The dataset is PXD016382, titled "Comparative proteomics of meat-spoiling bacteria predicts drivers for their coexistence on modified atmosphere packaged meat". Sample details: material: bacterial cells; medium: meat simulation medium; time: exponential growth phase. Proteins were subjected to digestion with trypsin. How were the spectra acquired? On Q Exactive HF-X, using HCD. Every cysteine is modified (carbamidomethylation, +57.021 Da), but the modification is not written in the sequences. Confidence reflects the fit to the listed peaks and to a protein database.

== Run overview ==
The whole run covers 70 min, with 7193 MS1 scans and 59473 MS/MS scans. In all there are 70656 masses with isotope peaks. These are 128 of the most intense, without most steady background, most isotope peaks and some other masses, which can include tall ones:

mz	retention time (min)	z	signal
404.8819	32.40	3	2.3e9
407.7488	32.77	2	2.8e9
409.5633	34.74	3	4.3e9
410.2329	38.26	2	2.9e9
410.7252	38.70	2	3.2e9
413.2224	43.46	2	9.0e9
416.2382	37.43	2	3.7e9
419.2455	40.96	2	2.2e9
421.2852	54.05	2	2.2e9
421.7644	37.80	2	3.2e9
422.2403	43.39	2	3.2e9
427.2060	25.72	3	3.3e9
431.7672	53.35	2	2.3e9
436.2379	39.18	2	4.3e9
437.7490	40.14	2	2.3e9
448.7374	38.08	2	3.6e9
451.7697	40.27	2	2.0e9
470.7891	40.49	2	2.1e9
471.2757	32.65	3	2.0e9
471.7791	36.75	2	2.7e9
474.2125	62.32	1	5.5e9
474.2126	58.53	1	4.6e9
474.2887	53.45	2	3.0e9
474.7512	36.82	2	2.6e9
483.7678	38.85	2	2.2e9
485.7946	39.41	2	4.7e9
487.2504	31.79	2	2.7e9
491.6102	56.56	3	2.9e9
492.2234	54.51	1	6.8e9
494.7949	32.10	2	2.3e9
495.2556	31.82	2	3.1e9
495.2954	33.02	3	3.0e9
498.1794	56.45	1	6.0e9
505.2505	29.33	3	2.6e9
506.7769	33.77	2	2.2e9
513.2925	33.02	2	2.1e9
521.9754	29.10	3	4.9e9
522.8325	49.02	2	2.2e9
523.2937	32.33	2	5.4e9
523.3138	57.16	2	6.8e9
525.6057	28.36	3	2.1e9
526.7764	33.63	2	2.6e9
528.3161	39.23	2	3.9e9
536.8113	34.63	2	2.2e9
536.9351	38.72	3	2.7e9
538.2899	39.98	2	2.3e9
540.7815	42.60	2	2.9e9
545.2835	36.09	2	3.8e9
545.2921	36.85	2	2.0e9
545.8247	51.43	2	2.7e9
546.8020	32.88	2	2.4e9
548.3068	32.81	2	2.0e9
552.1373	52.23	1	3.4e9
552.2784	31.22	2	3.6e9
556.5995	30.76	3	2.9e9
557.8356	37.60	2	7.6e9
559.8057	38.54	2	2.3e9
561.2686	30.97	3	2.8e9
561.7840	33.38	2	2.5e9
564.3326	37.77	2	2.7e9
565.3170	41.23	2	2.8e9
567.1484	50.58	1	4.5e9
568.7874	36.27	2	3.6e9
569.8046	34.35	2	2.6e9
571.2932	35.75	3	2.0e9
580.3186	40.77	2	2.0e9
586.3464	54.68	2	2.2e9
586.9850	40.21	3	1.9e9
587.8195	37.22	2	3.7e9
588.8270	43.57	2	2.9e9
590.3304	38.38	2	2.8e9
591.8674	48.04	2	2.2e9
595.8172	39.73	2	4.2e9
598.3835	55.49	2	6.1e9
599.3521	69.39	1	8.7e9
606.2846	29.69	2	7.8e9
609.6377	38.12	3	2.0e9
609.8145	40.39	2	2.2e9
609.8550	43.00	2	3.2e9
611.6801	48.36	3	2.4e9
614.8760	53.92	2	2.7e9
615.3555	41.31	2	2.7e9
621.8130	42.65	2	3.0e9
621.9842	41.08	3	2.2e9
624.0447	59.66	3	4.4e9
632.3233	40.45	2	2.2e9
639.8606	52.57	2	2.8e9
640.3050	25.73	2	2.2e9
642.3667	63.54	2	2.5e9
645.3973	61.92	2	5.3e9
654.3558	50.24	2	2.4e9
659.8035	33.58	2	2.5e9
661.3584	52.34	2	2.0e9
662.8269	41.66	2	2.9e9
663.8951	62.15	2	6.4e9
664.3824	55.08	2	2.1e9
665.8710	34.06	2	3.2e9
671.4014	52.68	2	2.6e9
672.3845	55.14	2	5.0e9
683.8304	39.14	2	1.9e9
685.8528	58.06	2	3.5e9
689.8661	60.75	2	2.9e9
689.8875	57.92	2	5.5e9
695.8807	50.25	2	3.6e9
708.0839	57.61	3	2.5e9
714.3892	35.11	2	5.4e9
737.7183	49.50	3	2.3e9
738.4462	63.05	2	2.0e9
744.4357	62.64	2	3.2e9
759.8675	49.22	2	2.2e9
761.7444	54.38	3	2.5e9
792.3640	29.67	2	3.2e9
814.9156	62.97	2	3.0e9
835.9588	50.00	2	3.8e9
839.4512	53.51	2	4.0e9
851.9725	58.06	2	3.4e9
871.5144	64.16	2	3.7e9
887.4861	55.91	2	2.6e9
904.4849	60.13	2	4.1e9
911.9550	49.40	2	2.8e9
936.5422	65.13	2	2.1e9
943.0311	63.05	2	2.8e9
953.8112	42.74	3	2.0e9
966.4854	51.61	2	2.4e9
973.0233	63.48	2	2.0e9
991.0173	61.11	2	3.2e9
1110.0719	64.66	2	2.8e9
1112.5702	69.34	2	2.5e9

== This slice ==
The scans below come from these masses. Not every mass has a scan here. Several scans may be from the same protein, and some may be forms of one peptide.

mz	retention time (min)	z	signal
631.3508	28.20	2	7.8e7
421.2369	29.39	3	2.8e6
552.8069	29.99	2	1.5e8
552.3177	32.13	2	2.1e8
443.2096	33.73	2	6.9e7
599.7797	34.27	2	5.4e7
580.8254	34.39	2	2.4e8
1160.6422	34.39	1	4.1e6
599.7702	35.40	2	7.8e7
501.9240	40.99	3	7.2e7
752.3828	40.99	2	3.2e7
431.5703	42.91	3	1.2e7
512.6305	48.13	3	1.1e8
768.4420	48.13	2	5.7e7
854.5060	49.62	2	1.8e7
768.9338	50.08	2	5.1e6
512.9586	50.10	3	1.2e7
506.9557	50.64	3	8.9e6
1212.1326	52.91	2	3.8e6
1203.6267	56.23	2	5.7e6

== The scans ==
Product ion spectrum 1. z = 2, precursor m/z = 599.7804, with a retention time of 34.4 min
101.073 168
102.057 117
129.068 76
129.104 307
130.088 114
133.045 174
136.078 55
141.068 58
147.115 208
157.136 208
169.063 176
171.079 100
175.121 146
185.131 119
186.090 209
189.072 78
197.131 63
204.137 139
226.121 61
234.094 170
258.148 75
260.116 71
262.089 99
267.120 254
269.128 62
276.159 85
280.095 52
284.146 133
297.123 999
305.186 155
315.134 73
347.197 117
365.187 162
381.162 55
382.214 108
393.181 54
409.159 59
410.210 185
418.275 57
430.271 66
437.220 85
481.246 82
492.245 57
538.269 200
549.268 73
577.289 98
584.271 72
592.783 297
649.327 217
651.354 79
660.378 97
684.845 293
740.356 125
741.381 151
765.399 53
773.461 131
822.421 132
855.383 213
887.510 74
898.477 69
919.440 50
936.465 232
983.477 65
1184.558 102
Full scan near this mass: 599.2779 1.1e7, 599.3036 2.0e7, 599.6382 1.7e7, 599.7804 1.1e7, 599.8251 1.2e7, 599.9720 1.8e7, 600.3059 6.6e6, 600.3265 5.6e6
Putative peptide: CTNGNITFDR as its M+1 isotope [near certain, 99%]
Source protein: Adhesin domain-containing protein (CKN69_00425, A0A7Z8G5Q1)
Matched peaks: 175.121 y1, 437.220 y3, 538.269 y4, 651.354 y5, 765.399 y6, 822.421 y7, 936.465 y8, 262.089 b2, 919.440 y8-NH3, 133.045 a1, 234.094 a2

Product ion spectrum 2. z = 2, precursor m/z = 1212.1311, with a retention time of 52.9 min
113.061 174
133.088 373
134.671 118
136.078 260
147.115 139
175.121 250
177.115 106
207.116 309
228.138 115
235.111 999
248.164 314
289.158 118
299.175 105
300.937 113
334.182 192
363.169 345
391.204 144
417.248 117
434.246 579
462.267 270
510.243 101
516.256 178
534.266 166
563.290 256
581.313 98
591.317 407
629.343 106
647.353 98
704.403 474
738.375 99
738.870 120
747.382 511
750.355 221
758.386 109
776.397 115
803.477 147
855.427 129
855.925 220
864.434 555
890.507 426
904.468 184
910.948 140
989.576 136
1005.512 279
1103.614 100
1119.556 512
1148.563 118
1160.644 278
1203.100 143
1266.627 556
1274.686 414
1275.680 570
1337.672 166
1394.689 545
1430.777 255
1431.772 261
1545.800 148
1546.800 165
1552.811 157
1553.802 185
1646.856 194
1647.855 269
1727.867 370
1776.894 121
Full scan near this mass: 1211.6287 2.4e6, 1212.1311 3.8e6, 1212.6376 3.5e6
Putative peptide: LTATM(ox)LETDGVNGNVSVIESTVR as its M+1 isotope [very likely, 95%]
Source protein: Adhesin domain-containing protein (CKN69_00425, A0A7Z8G5Q1)
Matched peaks: 175.121 y1, 591.317 y5, 704.403 y6, 803.477 y7, 890.507 y8, 989.576 y9, 1103.614 y10, 1160.644 y11, 1274.686 y12, 1430.777 y14, 1545.800 y15, 1646.856 y16, 534.266 b5, 647.353 b6, 776.397 b7, 1148.563 b11, 516.256 b5-H2O, 629.343 b6-H2O, 758.386 b7-H2O, 1275.680 y12 isotope, 1431.772 y14 isotope, 1546.800 y15 isotope, 1647.855 y16 isotope

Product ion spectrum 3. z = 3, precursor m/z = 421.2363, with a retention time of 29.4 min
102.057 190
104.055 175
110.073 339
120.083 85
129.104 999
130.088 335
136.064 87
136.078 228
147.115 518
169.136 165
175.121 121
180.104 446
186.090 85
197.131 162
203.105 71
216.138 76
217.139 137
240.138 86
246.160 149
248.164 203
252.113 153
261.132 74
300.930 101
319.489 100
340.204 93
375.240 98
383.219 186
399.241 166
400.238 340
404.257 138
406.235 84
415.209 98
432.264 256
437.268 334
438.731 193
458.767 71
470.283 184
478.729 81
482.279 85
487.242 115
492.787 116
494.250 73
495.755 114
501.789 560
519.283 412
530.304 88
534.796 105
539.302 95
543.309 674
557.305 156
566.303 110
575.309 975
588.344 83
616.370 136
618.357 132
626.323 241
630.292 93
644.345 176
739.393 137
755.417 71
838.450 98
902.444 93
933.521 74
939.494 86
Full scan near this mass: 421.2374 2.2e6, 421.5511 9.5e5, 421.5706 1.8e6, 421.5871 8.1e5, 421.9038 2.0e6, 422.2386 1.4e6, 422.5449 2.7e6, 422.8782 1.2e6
Putative peptide: RLEASSVN(deam)GTVK [near certain, 98%]
Source protein: Adhesin domain-containing protein (CKN69_00425, A0A7Z8G5Q1)
Matched peaks: 147.115 y1, 404.257 y4, 519.283 y5, 618.357 y6, 399.241 b3, 470.283 b4, 557.305 b5, 644.345 b6, 129.104 y1-H2O, 130.088 y1-NH3, 539.302 b5-H2O, 102.057 immonium E

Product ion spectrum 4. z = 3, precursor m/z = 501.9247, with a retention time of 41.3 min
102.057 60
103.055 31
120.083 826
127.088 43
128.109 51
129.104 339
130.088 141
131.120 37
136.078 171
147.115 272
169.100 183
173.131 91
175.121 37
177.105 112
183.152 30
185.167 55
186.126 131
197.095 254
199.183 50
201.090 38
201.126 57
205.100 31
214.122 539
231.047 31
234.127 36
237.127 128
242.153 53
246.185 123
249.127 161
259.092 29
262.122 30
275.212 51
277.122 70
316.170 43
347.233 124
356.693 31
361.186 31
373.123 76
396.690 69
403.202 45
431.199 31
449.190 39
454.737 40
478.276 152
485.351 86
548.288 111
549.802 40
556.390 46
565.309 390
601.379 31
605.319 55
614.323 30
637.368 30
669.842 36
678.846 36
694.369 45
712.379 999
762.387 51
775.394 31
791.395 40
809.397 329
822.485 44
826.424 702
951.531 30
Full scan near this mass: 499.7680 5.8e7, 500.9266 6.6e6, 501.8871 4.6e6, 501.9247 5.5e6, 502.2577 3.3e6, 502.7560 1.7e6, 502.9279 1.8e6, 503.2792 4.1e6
Putative peptide: FEEFEGKDIYVK [near certain, 99%]
Source protein: Adhesin domain-containing protein (CKN69_00425, A0A7Z8G5Q1)
Matched peaks: 147.115 y1, 246.185 y2, 637.368 y5, 822.485 y7, 951.531 y8, 549.802 y9++, 614.323 y10++, 678.846 y11++, 277.122 b2, 129.104 y1-H2O, 130.088 y1-NH3, 605.319 y10-H2O++, 669.842 y11-H2O++, 249.127 a2, 102.057 immonium E, 120.083 immonium F, 136.078 immonium Y

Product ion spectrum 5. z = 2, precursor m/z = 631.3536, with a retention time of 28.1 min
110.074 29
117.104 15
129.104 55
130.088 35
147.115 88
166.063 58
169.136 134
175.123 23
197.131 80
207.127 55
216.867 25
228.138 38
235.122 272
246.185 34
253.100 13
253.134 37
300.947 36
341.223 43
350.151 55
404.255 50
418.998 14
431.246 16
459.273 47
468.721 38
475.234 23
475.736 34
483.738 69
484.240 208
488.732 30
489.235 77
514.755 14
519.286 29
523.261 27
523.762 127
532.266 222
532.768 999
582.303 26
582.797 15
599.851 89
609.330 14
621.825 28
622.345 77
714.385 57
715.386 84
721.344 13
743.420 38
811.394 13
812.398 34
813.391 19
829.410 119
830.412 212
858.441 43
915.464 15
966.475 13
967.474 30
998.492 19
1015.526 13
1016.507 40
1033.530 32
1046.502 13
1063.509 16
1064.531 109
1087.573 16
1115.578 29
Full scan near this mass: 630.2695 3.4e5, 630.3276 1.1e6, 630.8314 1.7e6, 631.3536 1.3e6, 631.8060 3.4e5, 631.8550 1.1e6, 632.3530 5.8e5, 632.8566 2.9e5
The same neutral mass as scan 3, in a different charge state. The peaks in common include that scan's y1, y4 and y5.
Putative peptide: RLEASSVN(deam)GTVK [likely, 70%]
Source protein: Adhesin domain-containing protein (CKN69_00425, A0A7Z8G5Q1), if the peptide is right
Matched peaks: 147.115 y1, 246.185 y2, 404.255 y4, 519.286 y5, 743.420 b7, 858.441 b8, 915.464 b9, 1016.507 b10, 1115.578 b11, 129.104 y1-H2O, 130.088 y1-NH3, 1087.573 y11-H2O, 998.492 b10-H2O, 622.345 p-H2O++

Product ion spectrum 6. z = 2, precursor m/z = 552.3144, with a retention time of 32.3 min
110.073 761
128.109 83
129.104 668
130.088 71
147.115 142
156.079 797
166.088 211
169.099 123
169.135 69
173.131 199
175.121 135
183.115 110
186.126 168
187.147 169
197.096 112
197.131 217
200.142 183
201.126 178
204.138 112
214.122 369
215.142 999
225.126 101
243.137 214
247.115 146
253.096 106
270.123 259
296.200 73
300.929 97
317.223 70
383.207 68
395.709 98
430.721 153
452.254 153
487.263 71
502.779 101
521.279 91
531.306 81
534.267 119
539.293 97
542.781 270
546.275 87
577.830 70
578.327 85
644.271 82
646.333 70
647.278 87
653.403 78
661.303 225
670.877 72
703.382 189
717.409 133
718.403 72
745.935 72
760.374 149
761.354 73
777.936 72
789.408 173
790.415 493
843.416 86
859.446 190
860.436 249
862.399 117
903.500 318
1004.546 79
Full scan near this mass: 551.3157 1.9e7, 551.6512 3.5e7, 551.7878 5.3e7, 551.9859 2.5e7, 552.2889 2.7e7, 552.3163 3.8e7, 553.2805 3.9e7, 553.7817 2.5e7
Putative peptide: VTLSGDDLKR [near certain, 99%]
Source protein: Adhesin domain-containing protein (CKN69_00425, A0A7Z8G5Q1)
Matched peaks: 175.121 y1, 703.382 y6, 790.415 y7, 395.709 y7++, 903.500 y8, 452.254 y8++, 1004.546 y9, 502.779 y9++, 201.126 b2, 183.115 b2-H2O, 296.200 b3-H2O, 173.131 a2

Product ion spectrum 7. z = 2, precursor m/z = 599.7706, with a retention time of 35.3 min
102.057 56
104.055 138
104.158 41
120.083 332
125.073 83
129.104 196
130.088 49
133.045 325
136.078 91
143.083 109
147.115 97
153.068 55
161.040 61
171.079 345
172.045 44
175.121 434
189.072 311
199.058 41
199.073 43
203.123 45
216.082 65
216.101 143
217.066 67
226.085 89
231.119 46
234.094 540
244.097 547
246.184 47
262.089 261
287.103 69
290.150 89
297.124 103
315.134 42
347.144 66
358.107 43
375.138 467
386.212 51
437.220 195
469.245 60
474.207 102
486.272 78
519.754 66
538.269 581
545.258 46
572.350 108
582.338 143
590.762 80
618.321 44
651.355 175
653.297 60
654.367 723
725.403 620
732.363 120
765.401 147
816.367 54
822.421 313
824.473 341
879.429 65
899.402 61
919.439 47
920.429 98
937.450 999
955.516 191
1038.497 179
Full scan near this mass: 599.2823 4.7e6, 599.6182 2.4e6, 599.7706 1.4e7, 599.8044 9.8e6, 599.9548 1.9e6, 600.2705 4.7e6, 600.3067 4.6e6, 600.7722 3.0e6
Putative peptide: CTN(deam)GNITFDR [near certain, 99%]
Source protein: Adhesin domain-containing protein (CKN69_00425, A0A7Z8G5Q1)
Matched peaks: 175.121 y1, 290.150 y2, 437.220 y3, 538.269 y4, 651.355 y5, 765.401 y6, 822.421 y7, 937.450 y8, 1038.497 y9, 519.754 y9++, 262.089 b2, 919.439 y8-H2O, 920.429 y8-NH3, 133.045 a1, 234.094 a2, 590.762 p-H2O++, 287.103 internal-N(deam)GN, 120.083 immonium F

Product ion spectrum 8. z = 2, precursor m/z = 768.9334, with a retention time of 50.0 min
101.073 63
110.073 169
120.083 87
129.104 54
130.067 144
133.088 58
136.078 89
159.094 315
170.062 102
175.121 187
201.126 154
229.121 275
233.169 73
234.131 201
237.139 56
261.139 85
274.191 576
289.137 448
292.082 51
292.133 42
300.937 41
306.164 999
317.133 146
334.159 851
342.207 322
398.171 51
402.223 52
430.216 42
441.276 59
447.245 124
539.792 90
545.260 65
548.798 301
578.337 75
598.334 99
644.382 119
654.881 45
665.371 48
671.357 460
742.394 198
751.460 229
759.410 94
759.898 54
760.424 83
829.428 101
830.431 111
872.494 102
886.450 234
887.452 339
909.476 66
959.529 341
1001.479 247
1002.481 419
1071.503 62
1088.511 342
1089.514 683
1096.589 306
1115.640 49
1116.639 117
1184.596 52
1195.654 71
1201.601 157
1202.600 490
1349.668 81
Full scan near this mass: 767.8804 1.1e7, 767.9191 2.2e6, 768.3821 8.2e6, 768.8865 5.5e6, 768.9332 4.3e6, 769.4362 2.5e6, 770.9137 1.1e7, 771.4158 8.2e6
Putative peptide: DLLVHSIN(deam)GEIVAR [near certain, 98%]
Source protein: Adhesin domain-containing protein (CKN69_00425, A0A7Z8G5Q1)
Matched peaks: 175.121 y1, 644.382 y6, 759.410 y7, 872.494 y8, 959.529 y9, 1096.589 y10, 548.798 y10++, 1195.654 y11, 598.334 y11++, 654.881 y12++, 229.121 b2, 342.207 b3, 441.276 b4, 578.337 b5, 665.371 b6, 447.245 b8++, 539.792 y10-H2O++, 201.126 a2, 760.424 p-NH3++, 110.073 immonium H

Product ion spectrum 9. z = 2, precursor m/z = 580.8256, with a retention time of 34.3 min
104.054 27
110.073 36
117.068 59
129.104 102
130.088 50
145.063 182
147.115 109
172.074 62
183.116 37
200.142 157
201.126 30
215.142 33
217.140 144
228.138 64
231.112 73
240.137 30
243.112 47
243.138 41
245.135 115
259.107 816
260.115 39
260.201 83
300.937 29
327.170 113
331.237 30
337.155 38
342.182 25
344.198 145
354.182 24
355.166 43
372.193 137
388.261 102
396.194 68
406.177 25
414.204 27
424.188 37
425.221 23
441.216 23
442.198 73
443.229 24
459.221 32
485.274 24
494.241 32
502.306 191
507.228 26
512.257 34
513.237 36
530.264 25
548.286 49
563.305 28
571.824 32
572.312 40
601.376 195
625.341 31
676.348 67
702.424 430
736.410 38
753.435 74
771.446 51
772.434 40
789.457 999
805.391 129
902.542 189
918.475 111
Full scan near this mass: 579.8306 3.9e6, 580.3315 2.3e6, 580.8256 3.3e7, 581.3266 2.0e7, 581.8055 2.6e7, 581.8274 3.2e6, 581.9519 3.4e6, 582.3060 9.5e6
Putative peptide: SGNLSTVNGAIK [near certain, 99%]
Source protein: Adhesin domain-containing protein (CKN69_00425, A0A7Z8G5Q1)
Matched peaks: 147.115 y1, 260.201 y2, 331.237 y3, 388.261 y4, 502.306 y5, 601.376 y6, 702.424 y7, 789.457 y8, 902.542 y9, 145.063 b2, 259.107 b3, 372.193 b4, 459.221 b5, 129.104 y1-H2O, 130.088 y1-NH3, 485.274 y5-NH3, 771.446 y8-H2O, 772.434 y8-NH3, 354.182 b4-H2O, 355.166 b4-NH3, 441.216 b5-H2O, 442.198 b5-NH3, 117.068 a2, 231.112 a3, 344.198 a4, 571.824 p-H2O++, 572.312 p-NH3++, 172.074 internal-GN, 183.116 internal-LS-H2O, 200.142 internal-NL-CO, 201.126 internal-LS, 228.138 internal-NL, 243.112 internal-NGA, 342.182 internal-VNGA
Probable co-eluting peptide: MLIEQANTSR (2+), giving 245.135 b2, 548.286 y5, 676.348 y6, 805.391 y7, 918.475 y8

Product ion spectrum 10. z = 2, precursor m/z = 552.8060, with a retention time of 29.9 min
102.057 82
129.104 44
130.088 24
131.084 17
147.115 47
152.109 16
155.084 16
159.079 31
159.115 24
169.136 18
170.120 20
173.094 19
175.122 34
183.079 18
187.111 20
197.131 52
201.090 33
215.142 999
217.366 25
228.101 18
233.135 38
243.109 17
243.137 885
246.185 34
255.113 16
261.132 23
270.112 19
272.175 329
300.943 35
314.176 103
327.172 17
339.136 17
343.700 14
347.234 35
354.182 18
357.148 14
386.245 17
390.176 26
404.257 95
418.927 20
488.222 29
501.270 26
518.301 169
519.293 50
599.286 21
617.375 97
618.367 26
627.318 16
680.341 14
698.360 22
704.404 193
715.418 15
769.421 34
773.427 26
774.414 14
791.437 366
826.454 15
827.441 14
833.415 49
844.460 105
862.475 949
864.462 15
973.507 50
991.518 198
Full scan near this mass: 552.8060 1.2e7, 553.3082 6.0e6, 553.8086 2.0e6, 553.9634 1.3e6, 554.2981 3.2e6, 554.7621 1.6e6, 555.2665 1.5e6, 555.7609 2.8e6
Putative peptide: LEASSVNGTVK [near certain, 99%]
Source protein: Adhesin domain-containing protein (CKN69_00425, A0A7Z8G5Q1)
Matched peaks: 147.115 y1, 246.185 y2, 347.234 y3, 404.257 y4, 518.301 y5, 617.375 y6, 704.404 y7, 791.437 y8, 862.475 y9, 991.518 y10, 243.137 b2, 314.176 b3, 129.104 y1-H2O, 130.088 y1-NH3, 386.245 y4-H2O, 501.270 y5-NH3, 343.700 y7-H2O++, 773.427 y8-H2O, 774.414 y8-NH3, 844.460 y9-H2O, 973.507 y10-H2O, 215.142 a2, 131.084 internal-AS-CO, 159.079 internal-AS, 159.115 internal-SV-CO, 173.094 internal-EA-CO, 183.079 internal-EA-H2O, 187.111 internal-SV, 201.090 internal-EA, 102.057 immonium E

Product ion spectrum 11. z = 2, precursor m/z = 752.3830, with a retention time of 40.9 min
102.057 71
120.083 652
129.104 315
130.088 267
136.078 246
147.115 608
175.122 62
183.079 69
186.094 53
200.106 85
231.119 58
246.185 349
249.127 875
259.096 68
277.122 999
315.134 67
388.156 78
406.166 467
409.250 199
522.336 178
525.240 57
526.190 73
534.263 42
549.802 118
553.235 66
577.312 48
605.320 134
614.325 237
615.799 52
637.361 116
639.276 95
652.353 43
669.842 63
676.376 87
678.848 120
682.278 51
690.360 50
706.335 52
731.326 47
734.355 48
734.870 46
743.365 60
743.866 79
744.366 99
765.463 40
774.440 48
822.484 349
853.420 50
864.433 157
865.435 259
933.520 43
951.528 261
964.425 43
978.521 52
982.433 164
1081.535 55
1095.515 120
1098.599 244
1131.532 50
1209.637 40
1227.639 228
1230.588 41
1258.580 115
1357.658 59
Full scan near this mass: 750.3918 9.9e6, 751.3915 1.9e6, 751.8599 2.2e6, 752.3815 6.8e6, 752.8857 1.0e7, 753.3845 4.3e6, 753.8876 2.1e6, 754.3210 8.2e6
Same neutral mass as scan 4, at another charge and at about the same time. Recurring here: that scan's y1, y2, y5, y7, y8, y9++, y10++ and y11++.
Putative peptide: FEEFEGKDIYVK [near certain, 99%]
Source protein: Adhesin domain-containing protein (CKN69_00425, A0A7Z8G5Q1)
Matched peaks: 147.115 y1, 246.185 y2, 409.250 y3, 522.336 y4, 637.361 y5, 765.463 y6, 822.484 y7, 951.528 y8, 1098.599 y9, 549.802 y9++, 1227.639 y10, 614.325 y10++, 678.848 y11++, 277.122 b2, 406.166 b3, 553.235 b4, 682.278 b5, 982.433 b8, 1095.515 b9, 1258.580 b10, 1357.658 b11, 129.104 y1-H2O, 130.088 y1-NH3, 933.520 y8-H2O, 1209.637 y10-H2O, 605.320 y10-H2O++, 669.842 y11-H2O++, 388.156 b3-H2O, 964.425 b8-H2O, 249.127 a2, 525.240 a4, 1230.588 a10, 743.866 p-NH3++, 259.096 internal-EE, 102.057 immonium E, 120.083 immonium F, 136.078 immonium Y, 744.366 p-NH3++ isotope

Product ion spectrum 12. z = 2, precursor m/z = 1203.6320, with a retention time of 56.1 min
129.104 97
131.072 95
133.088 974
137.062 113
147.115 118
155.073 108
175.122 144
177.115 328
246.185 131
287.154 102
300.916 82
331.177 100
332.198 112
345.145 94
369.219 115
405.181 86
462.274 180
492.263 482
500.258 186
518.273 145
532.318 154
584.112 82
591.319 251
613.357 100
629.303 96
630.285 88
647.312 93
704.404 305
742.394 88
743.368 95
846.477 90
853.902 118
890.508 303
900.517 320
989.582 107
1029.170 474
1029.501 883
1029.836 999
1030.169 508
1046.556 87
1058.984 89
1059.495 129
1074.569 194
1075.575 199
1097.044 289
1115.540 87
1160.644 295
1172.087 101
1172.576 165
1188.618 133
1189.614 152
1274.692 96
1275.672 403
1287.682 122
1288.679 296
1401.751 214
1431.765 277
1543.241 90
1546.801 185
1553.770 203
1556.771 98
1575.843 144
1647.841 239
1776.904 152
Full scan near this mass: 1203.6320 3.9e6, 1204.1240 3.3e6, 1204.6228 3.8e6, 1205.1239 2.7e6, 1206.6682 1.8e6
Putative peptide: LTATMLETDGVNGNVSVIESTVR [very likely, 85%]
Source protein: Adhesin domain-containing protein (CKN69_00425, A0A7Z8G5Q1)
Matched peaks: 175.122 y1, 462.274 y4, 591.319 y5, 704.404 y6, 890.508 y8, 989.582 y9, 1160.644 y11, 1274.692 y12, 518.273 b5, 369.219 b4-H2O, 500.258 b5-H2O, 742.394 b7-H2O

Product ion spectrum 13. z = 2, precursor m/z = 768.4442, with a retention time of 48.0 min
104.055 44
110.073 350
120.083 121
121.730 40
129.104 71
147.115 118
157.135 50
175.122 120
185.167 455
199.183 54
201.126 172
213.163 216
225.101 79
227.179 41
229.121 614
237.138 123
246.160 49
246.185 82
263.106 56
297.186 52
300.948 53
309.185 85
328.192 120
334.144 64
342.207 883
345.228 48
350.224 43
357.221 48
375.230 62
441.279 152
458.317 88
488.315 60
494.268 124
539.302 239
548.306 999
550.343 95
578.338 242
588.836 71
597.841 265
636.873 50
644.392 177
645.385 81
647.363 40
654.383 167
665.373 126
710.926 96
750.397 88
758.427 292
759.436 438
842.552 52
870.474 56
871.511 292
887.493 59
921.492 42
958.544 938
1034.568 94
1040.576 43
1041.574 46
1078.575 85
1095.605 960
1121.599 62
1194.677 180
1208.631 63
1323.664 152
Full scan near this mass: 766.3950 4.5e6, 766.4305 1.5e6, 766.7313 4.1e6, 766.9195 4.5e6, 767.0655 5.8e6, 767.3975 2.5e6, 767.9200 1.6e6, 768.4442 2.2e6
Compared with scan 8, the neutral mass is about 0.98 Da lighter. Shared peaks include that scan's b2, b3, b4, b5, b6 and y1. Shifted by that mass, divided by the ion's charge: that scan's y7 to 758.427, y8 to 871.511, y9 to 958.544, y10 to 1095.605, y10++ to 548.306.
Putative peptide: DLLVHSINGEIVAR [near certain, 99%]
Source protein: Adhesin domain-containing protein (CKN69_00425, A0A7Z8G5Q1)
Matched peaks: 175.122 y1, 246.160 y2, 345.228 y3, 458.317 y4, 758.427 y7, 871.511 y8, 958.544 y9, 1095.605 y10, 548.306 y10++, 1194.677 y11, 597.841 y11++, 654.383 y12++, 710.926 y13++, 229.121 b2, 342.207 b3, 441.279 b4, 578.338 b5, 665.373 b6, 1078.575 y10-NH3, 539.302 y10-H2O++, 588.836 y11-H2O++, 645.385 y12-H2O++, 647.363 b6-H2O, 201.126 a2, 550.343 a5, 759.436 p-H2O++, 185.167 internal-LV-CO, 199.183 internal-LL-CO, 213.163 internal-LV, 225.101 internal-HS, 227.179 internal-LL, 237.138 internal-VH, 350.224 internal-LVH, 110.073 immonium H

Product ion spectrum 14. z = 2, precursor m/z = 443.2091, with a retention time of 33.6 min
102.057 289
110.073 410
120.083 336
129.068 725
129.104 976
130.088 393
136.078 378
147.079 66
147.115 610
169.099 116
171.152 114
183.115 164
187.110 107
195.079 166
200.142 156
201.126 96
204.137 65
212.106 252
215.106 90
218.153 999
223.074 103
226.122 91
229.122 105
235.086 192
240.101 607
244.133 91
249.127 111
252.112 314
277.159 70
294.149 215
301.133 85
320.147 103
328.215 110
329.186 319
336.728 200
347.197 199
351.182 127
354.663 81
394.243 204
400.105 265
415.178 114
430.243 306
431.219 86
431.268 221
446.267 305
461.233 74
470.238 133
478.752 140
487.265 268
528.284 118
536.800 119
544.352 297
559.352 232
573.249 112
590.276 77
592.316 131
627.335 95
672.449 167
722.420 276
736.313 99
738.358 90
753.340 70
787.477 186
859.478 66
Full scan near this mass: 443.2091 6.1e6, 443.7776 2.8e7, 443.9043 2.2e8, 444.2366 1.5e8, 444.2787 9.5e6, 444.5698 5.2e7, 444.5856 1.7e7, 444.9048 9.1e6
Putative peptide: FEEFEGK [likely, 75%]
Source protein: Adhesin domain-containing protein (CKN69_00425, A0A7Z8G5Q1), if the peptide is right
Matched peaks: 147.115 y1, 204.137 y2, 130.088 y1-NH3, 187.110 y2-NH3, 249.127 a2, 120.083 immonium F

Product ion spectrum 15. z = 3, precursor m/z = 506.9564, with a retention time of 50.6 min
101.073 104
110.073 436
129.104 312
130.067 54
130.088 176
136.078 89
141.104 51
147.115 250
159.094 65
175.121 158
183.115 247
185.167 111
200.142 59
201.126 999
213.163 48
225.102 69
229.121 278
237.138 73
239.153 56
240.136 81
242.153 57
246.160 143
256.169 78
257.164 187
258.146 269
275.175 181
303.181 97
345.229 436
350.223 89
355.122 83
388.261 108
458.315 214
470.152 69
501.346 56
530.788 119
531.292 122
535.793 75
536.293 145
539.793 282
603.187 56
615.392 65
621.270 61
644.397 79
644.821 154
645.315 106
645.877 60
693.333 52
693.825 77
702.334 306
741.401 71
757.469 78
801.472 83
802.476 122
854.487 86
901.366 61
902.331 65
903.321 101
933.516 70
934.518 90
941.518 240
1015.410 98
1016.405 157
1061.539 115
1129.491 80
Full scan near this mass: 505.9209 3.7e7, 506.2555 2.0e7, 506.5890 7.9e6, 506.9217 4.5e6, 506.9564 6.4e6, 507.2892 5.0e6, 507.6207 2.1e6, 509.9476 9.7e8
Relative to scan 13, this peptide measures about 17.03 Da lighter. Shared peaks include that scan's b2, y1, y2, y3 and y4. Shifted by that mass, divided by the ion's charge: that scan's y7 to 741.401, y8 to 854.487, y9 to 941.518, y10++ to 539.793, y12++ to 645.877.
Putative peptide: DLLVHSIN(-nh3)GEIVAR [likely, 70%]
Source protein: Adhesin domain-containing protein (CKN69_00425, A0A7Z8G5Q1), if the peptide is right
Matched peaks: 175.121 y1, 246.160 y2, 345.229 y3, 458.315 y4, 741.401 y7, 854.487 y8, 941.518 y9, 539.793 y10++, 645.877 y12++, 229.121 b2, 1061.539 b10, 530.788 y10-H2O++, 201.126 a2, 350.223 internal-LVH, 110.073 immonium H, 531.292 y10-H2O++ isotope

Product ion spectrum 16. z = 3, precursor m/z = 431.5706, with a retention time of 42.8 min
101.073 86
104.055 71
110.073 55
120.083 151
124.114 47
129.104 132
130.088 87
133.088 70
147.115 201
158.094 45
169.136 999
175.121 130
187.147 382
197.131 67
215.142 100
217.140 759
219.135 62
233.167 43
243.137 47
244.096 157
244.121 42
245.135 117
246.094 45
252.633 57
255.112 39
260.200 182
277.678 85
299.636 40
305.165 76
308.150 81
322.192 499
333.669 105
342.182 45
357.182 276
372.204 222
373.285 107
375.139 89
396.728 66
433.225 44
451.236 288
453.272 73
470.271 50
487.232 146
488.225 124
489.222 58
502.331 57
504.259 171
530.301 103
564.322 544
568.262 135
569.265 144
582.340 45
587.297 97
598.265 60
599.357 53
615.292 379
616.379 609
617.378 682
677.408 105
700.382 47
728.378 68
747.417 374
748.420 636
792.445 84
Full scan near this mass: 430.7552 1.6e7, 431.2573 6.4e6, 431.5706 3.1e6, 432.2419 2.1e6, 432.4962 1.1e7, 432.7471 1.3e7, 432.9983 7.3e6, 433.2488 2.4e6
Putative peptide: DRTNQLLEFR as its M+1 isotope [near certain, 99%]
Source protein: Adhesin domain-containing protein (CKN69_00425, A0A7Z8G5Q1)
Matched peaks: 175.121 y1, 322.192 y2, 451.236 y3, 564.322 y4, 677.408 y5, 487.232 b4, 244.121 b4++, 615.292 b5, 308.150 b5++, 728.378 b6, 158.094 y1-NH3, 305.165 y2-NH3, 433.225 y3-H2O, 255.112 b2-NH3, 598.265 b5-NH3, 299.636 b5-NH3++, 587.297 a5, 700.382 a6, 372.204 internal-RTN, 101.073 immonium Q, 120.083 immonium F

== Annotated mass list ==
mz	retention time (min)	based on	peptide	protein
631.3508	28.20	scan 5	RLEASSVN(deam)GTVK (uncertain)	Adhesin domain-containing protein (A0A7Z8G5Q1), if the peptide is right
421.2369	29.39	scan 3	RLEASSVN(deam)GTVK	Adhesin domain-containing protein (A0A7Z8G5Q1)
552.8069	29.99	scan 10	LEASSVNGTVK	Adhesin domain-containing protein (A0A7Z8G5Q1)
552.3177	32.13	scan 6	VTLSGDDLKR	Adhesin domain-containing protein (A0A7Z8G5Q1)
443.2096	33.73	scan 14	FEEFEGK (uncertain)	Adhesin domain-containing protein (A0A7Z8G5Q1), if the peptide is right
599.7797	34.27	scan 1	CTNGNITFDR as its M+1 isotope	Adhesin domain-containing protein (A0A7Z8G5Q1)
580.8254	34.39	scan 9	SGNLSTVNGAIK	Adhesin domain-containing protein (A0A7Z8G5Q1)
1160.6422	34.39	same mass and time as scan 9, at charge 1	SGNLSTVNGAIK	Adhesin domain-containing protein (A0A7Z8G5Q1)
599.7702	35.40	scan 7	CTN(deam)GNITFDR	Adhesin domain-containing protein (A0A7Z8G5Q1)
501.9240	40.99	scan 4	FEEFEGKDIYVK	Adhesin domain-containing protein (A0A7Z8G5Q1)
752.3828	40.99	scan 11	FEEFEGKDIYVK	Adhesin domain-containing protein (A0A7Z8G5Q1)
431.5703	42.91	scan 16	DRTNQLLEFR as its M+1 isotope	Adhesin domain-containing protein (A0A7Z8G5Q1)
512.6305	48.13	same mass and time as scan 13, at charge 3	DLLVHSINGEIVAR	Adhesin domain-containing protein (A0A7Z8G5Q1)
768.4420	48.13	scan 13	DLLVHSINGEIVAR	Adhesin domain-containing protein (A0A7Z8G5Q1)
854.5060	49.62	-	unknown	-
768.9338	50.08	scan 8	DLLVHSIN(deam)GEIVAR	Adhesin domain-containing protein (A0A7Z8G5Q1)
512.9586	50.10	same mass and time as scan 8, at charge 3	DLLVHSIN(deam)GEIVAR	Adhesin domain-containing protein (A0A7Z8G5Q1)
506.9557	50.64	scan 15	DLLVHSIN(-nh3)GEIVAR (uncertain)	Adhesin domain-containing protein (A0A7Z8G5Q1), if the peptide is right
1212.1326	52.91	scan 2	LTATM(ox)LETDGVNGNVSVIESTVR as its M+1 isotope	Adhesin domain-containing protein (A0A7Z8G5Q1)
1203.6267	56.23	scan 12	LTATMLETDGVNGNVSVIESTVR	Adhesin domain-containing protein (A0A7Z8G5Q1)

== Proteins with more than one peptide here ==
- Scans 1, 2, 3, 4, 6, 7, 8, 9, 10, 11, 12, 13 and 16: 9 peptides of Adhesin domain-containing protein (CKN69_00425, A0A7Z8G5Q1). These scans cover residues 358-416, 421-453 and 488-497 of its 523 residues. Scans 5, 14 and 15 may belong here too.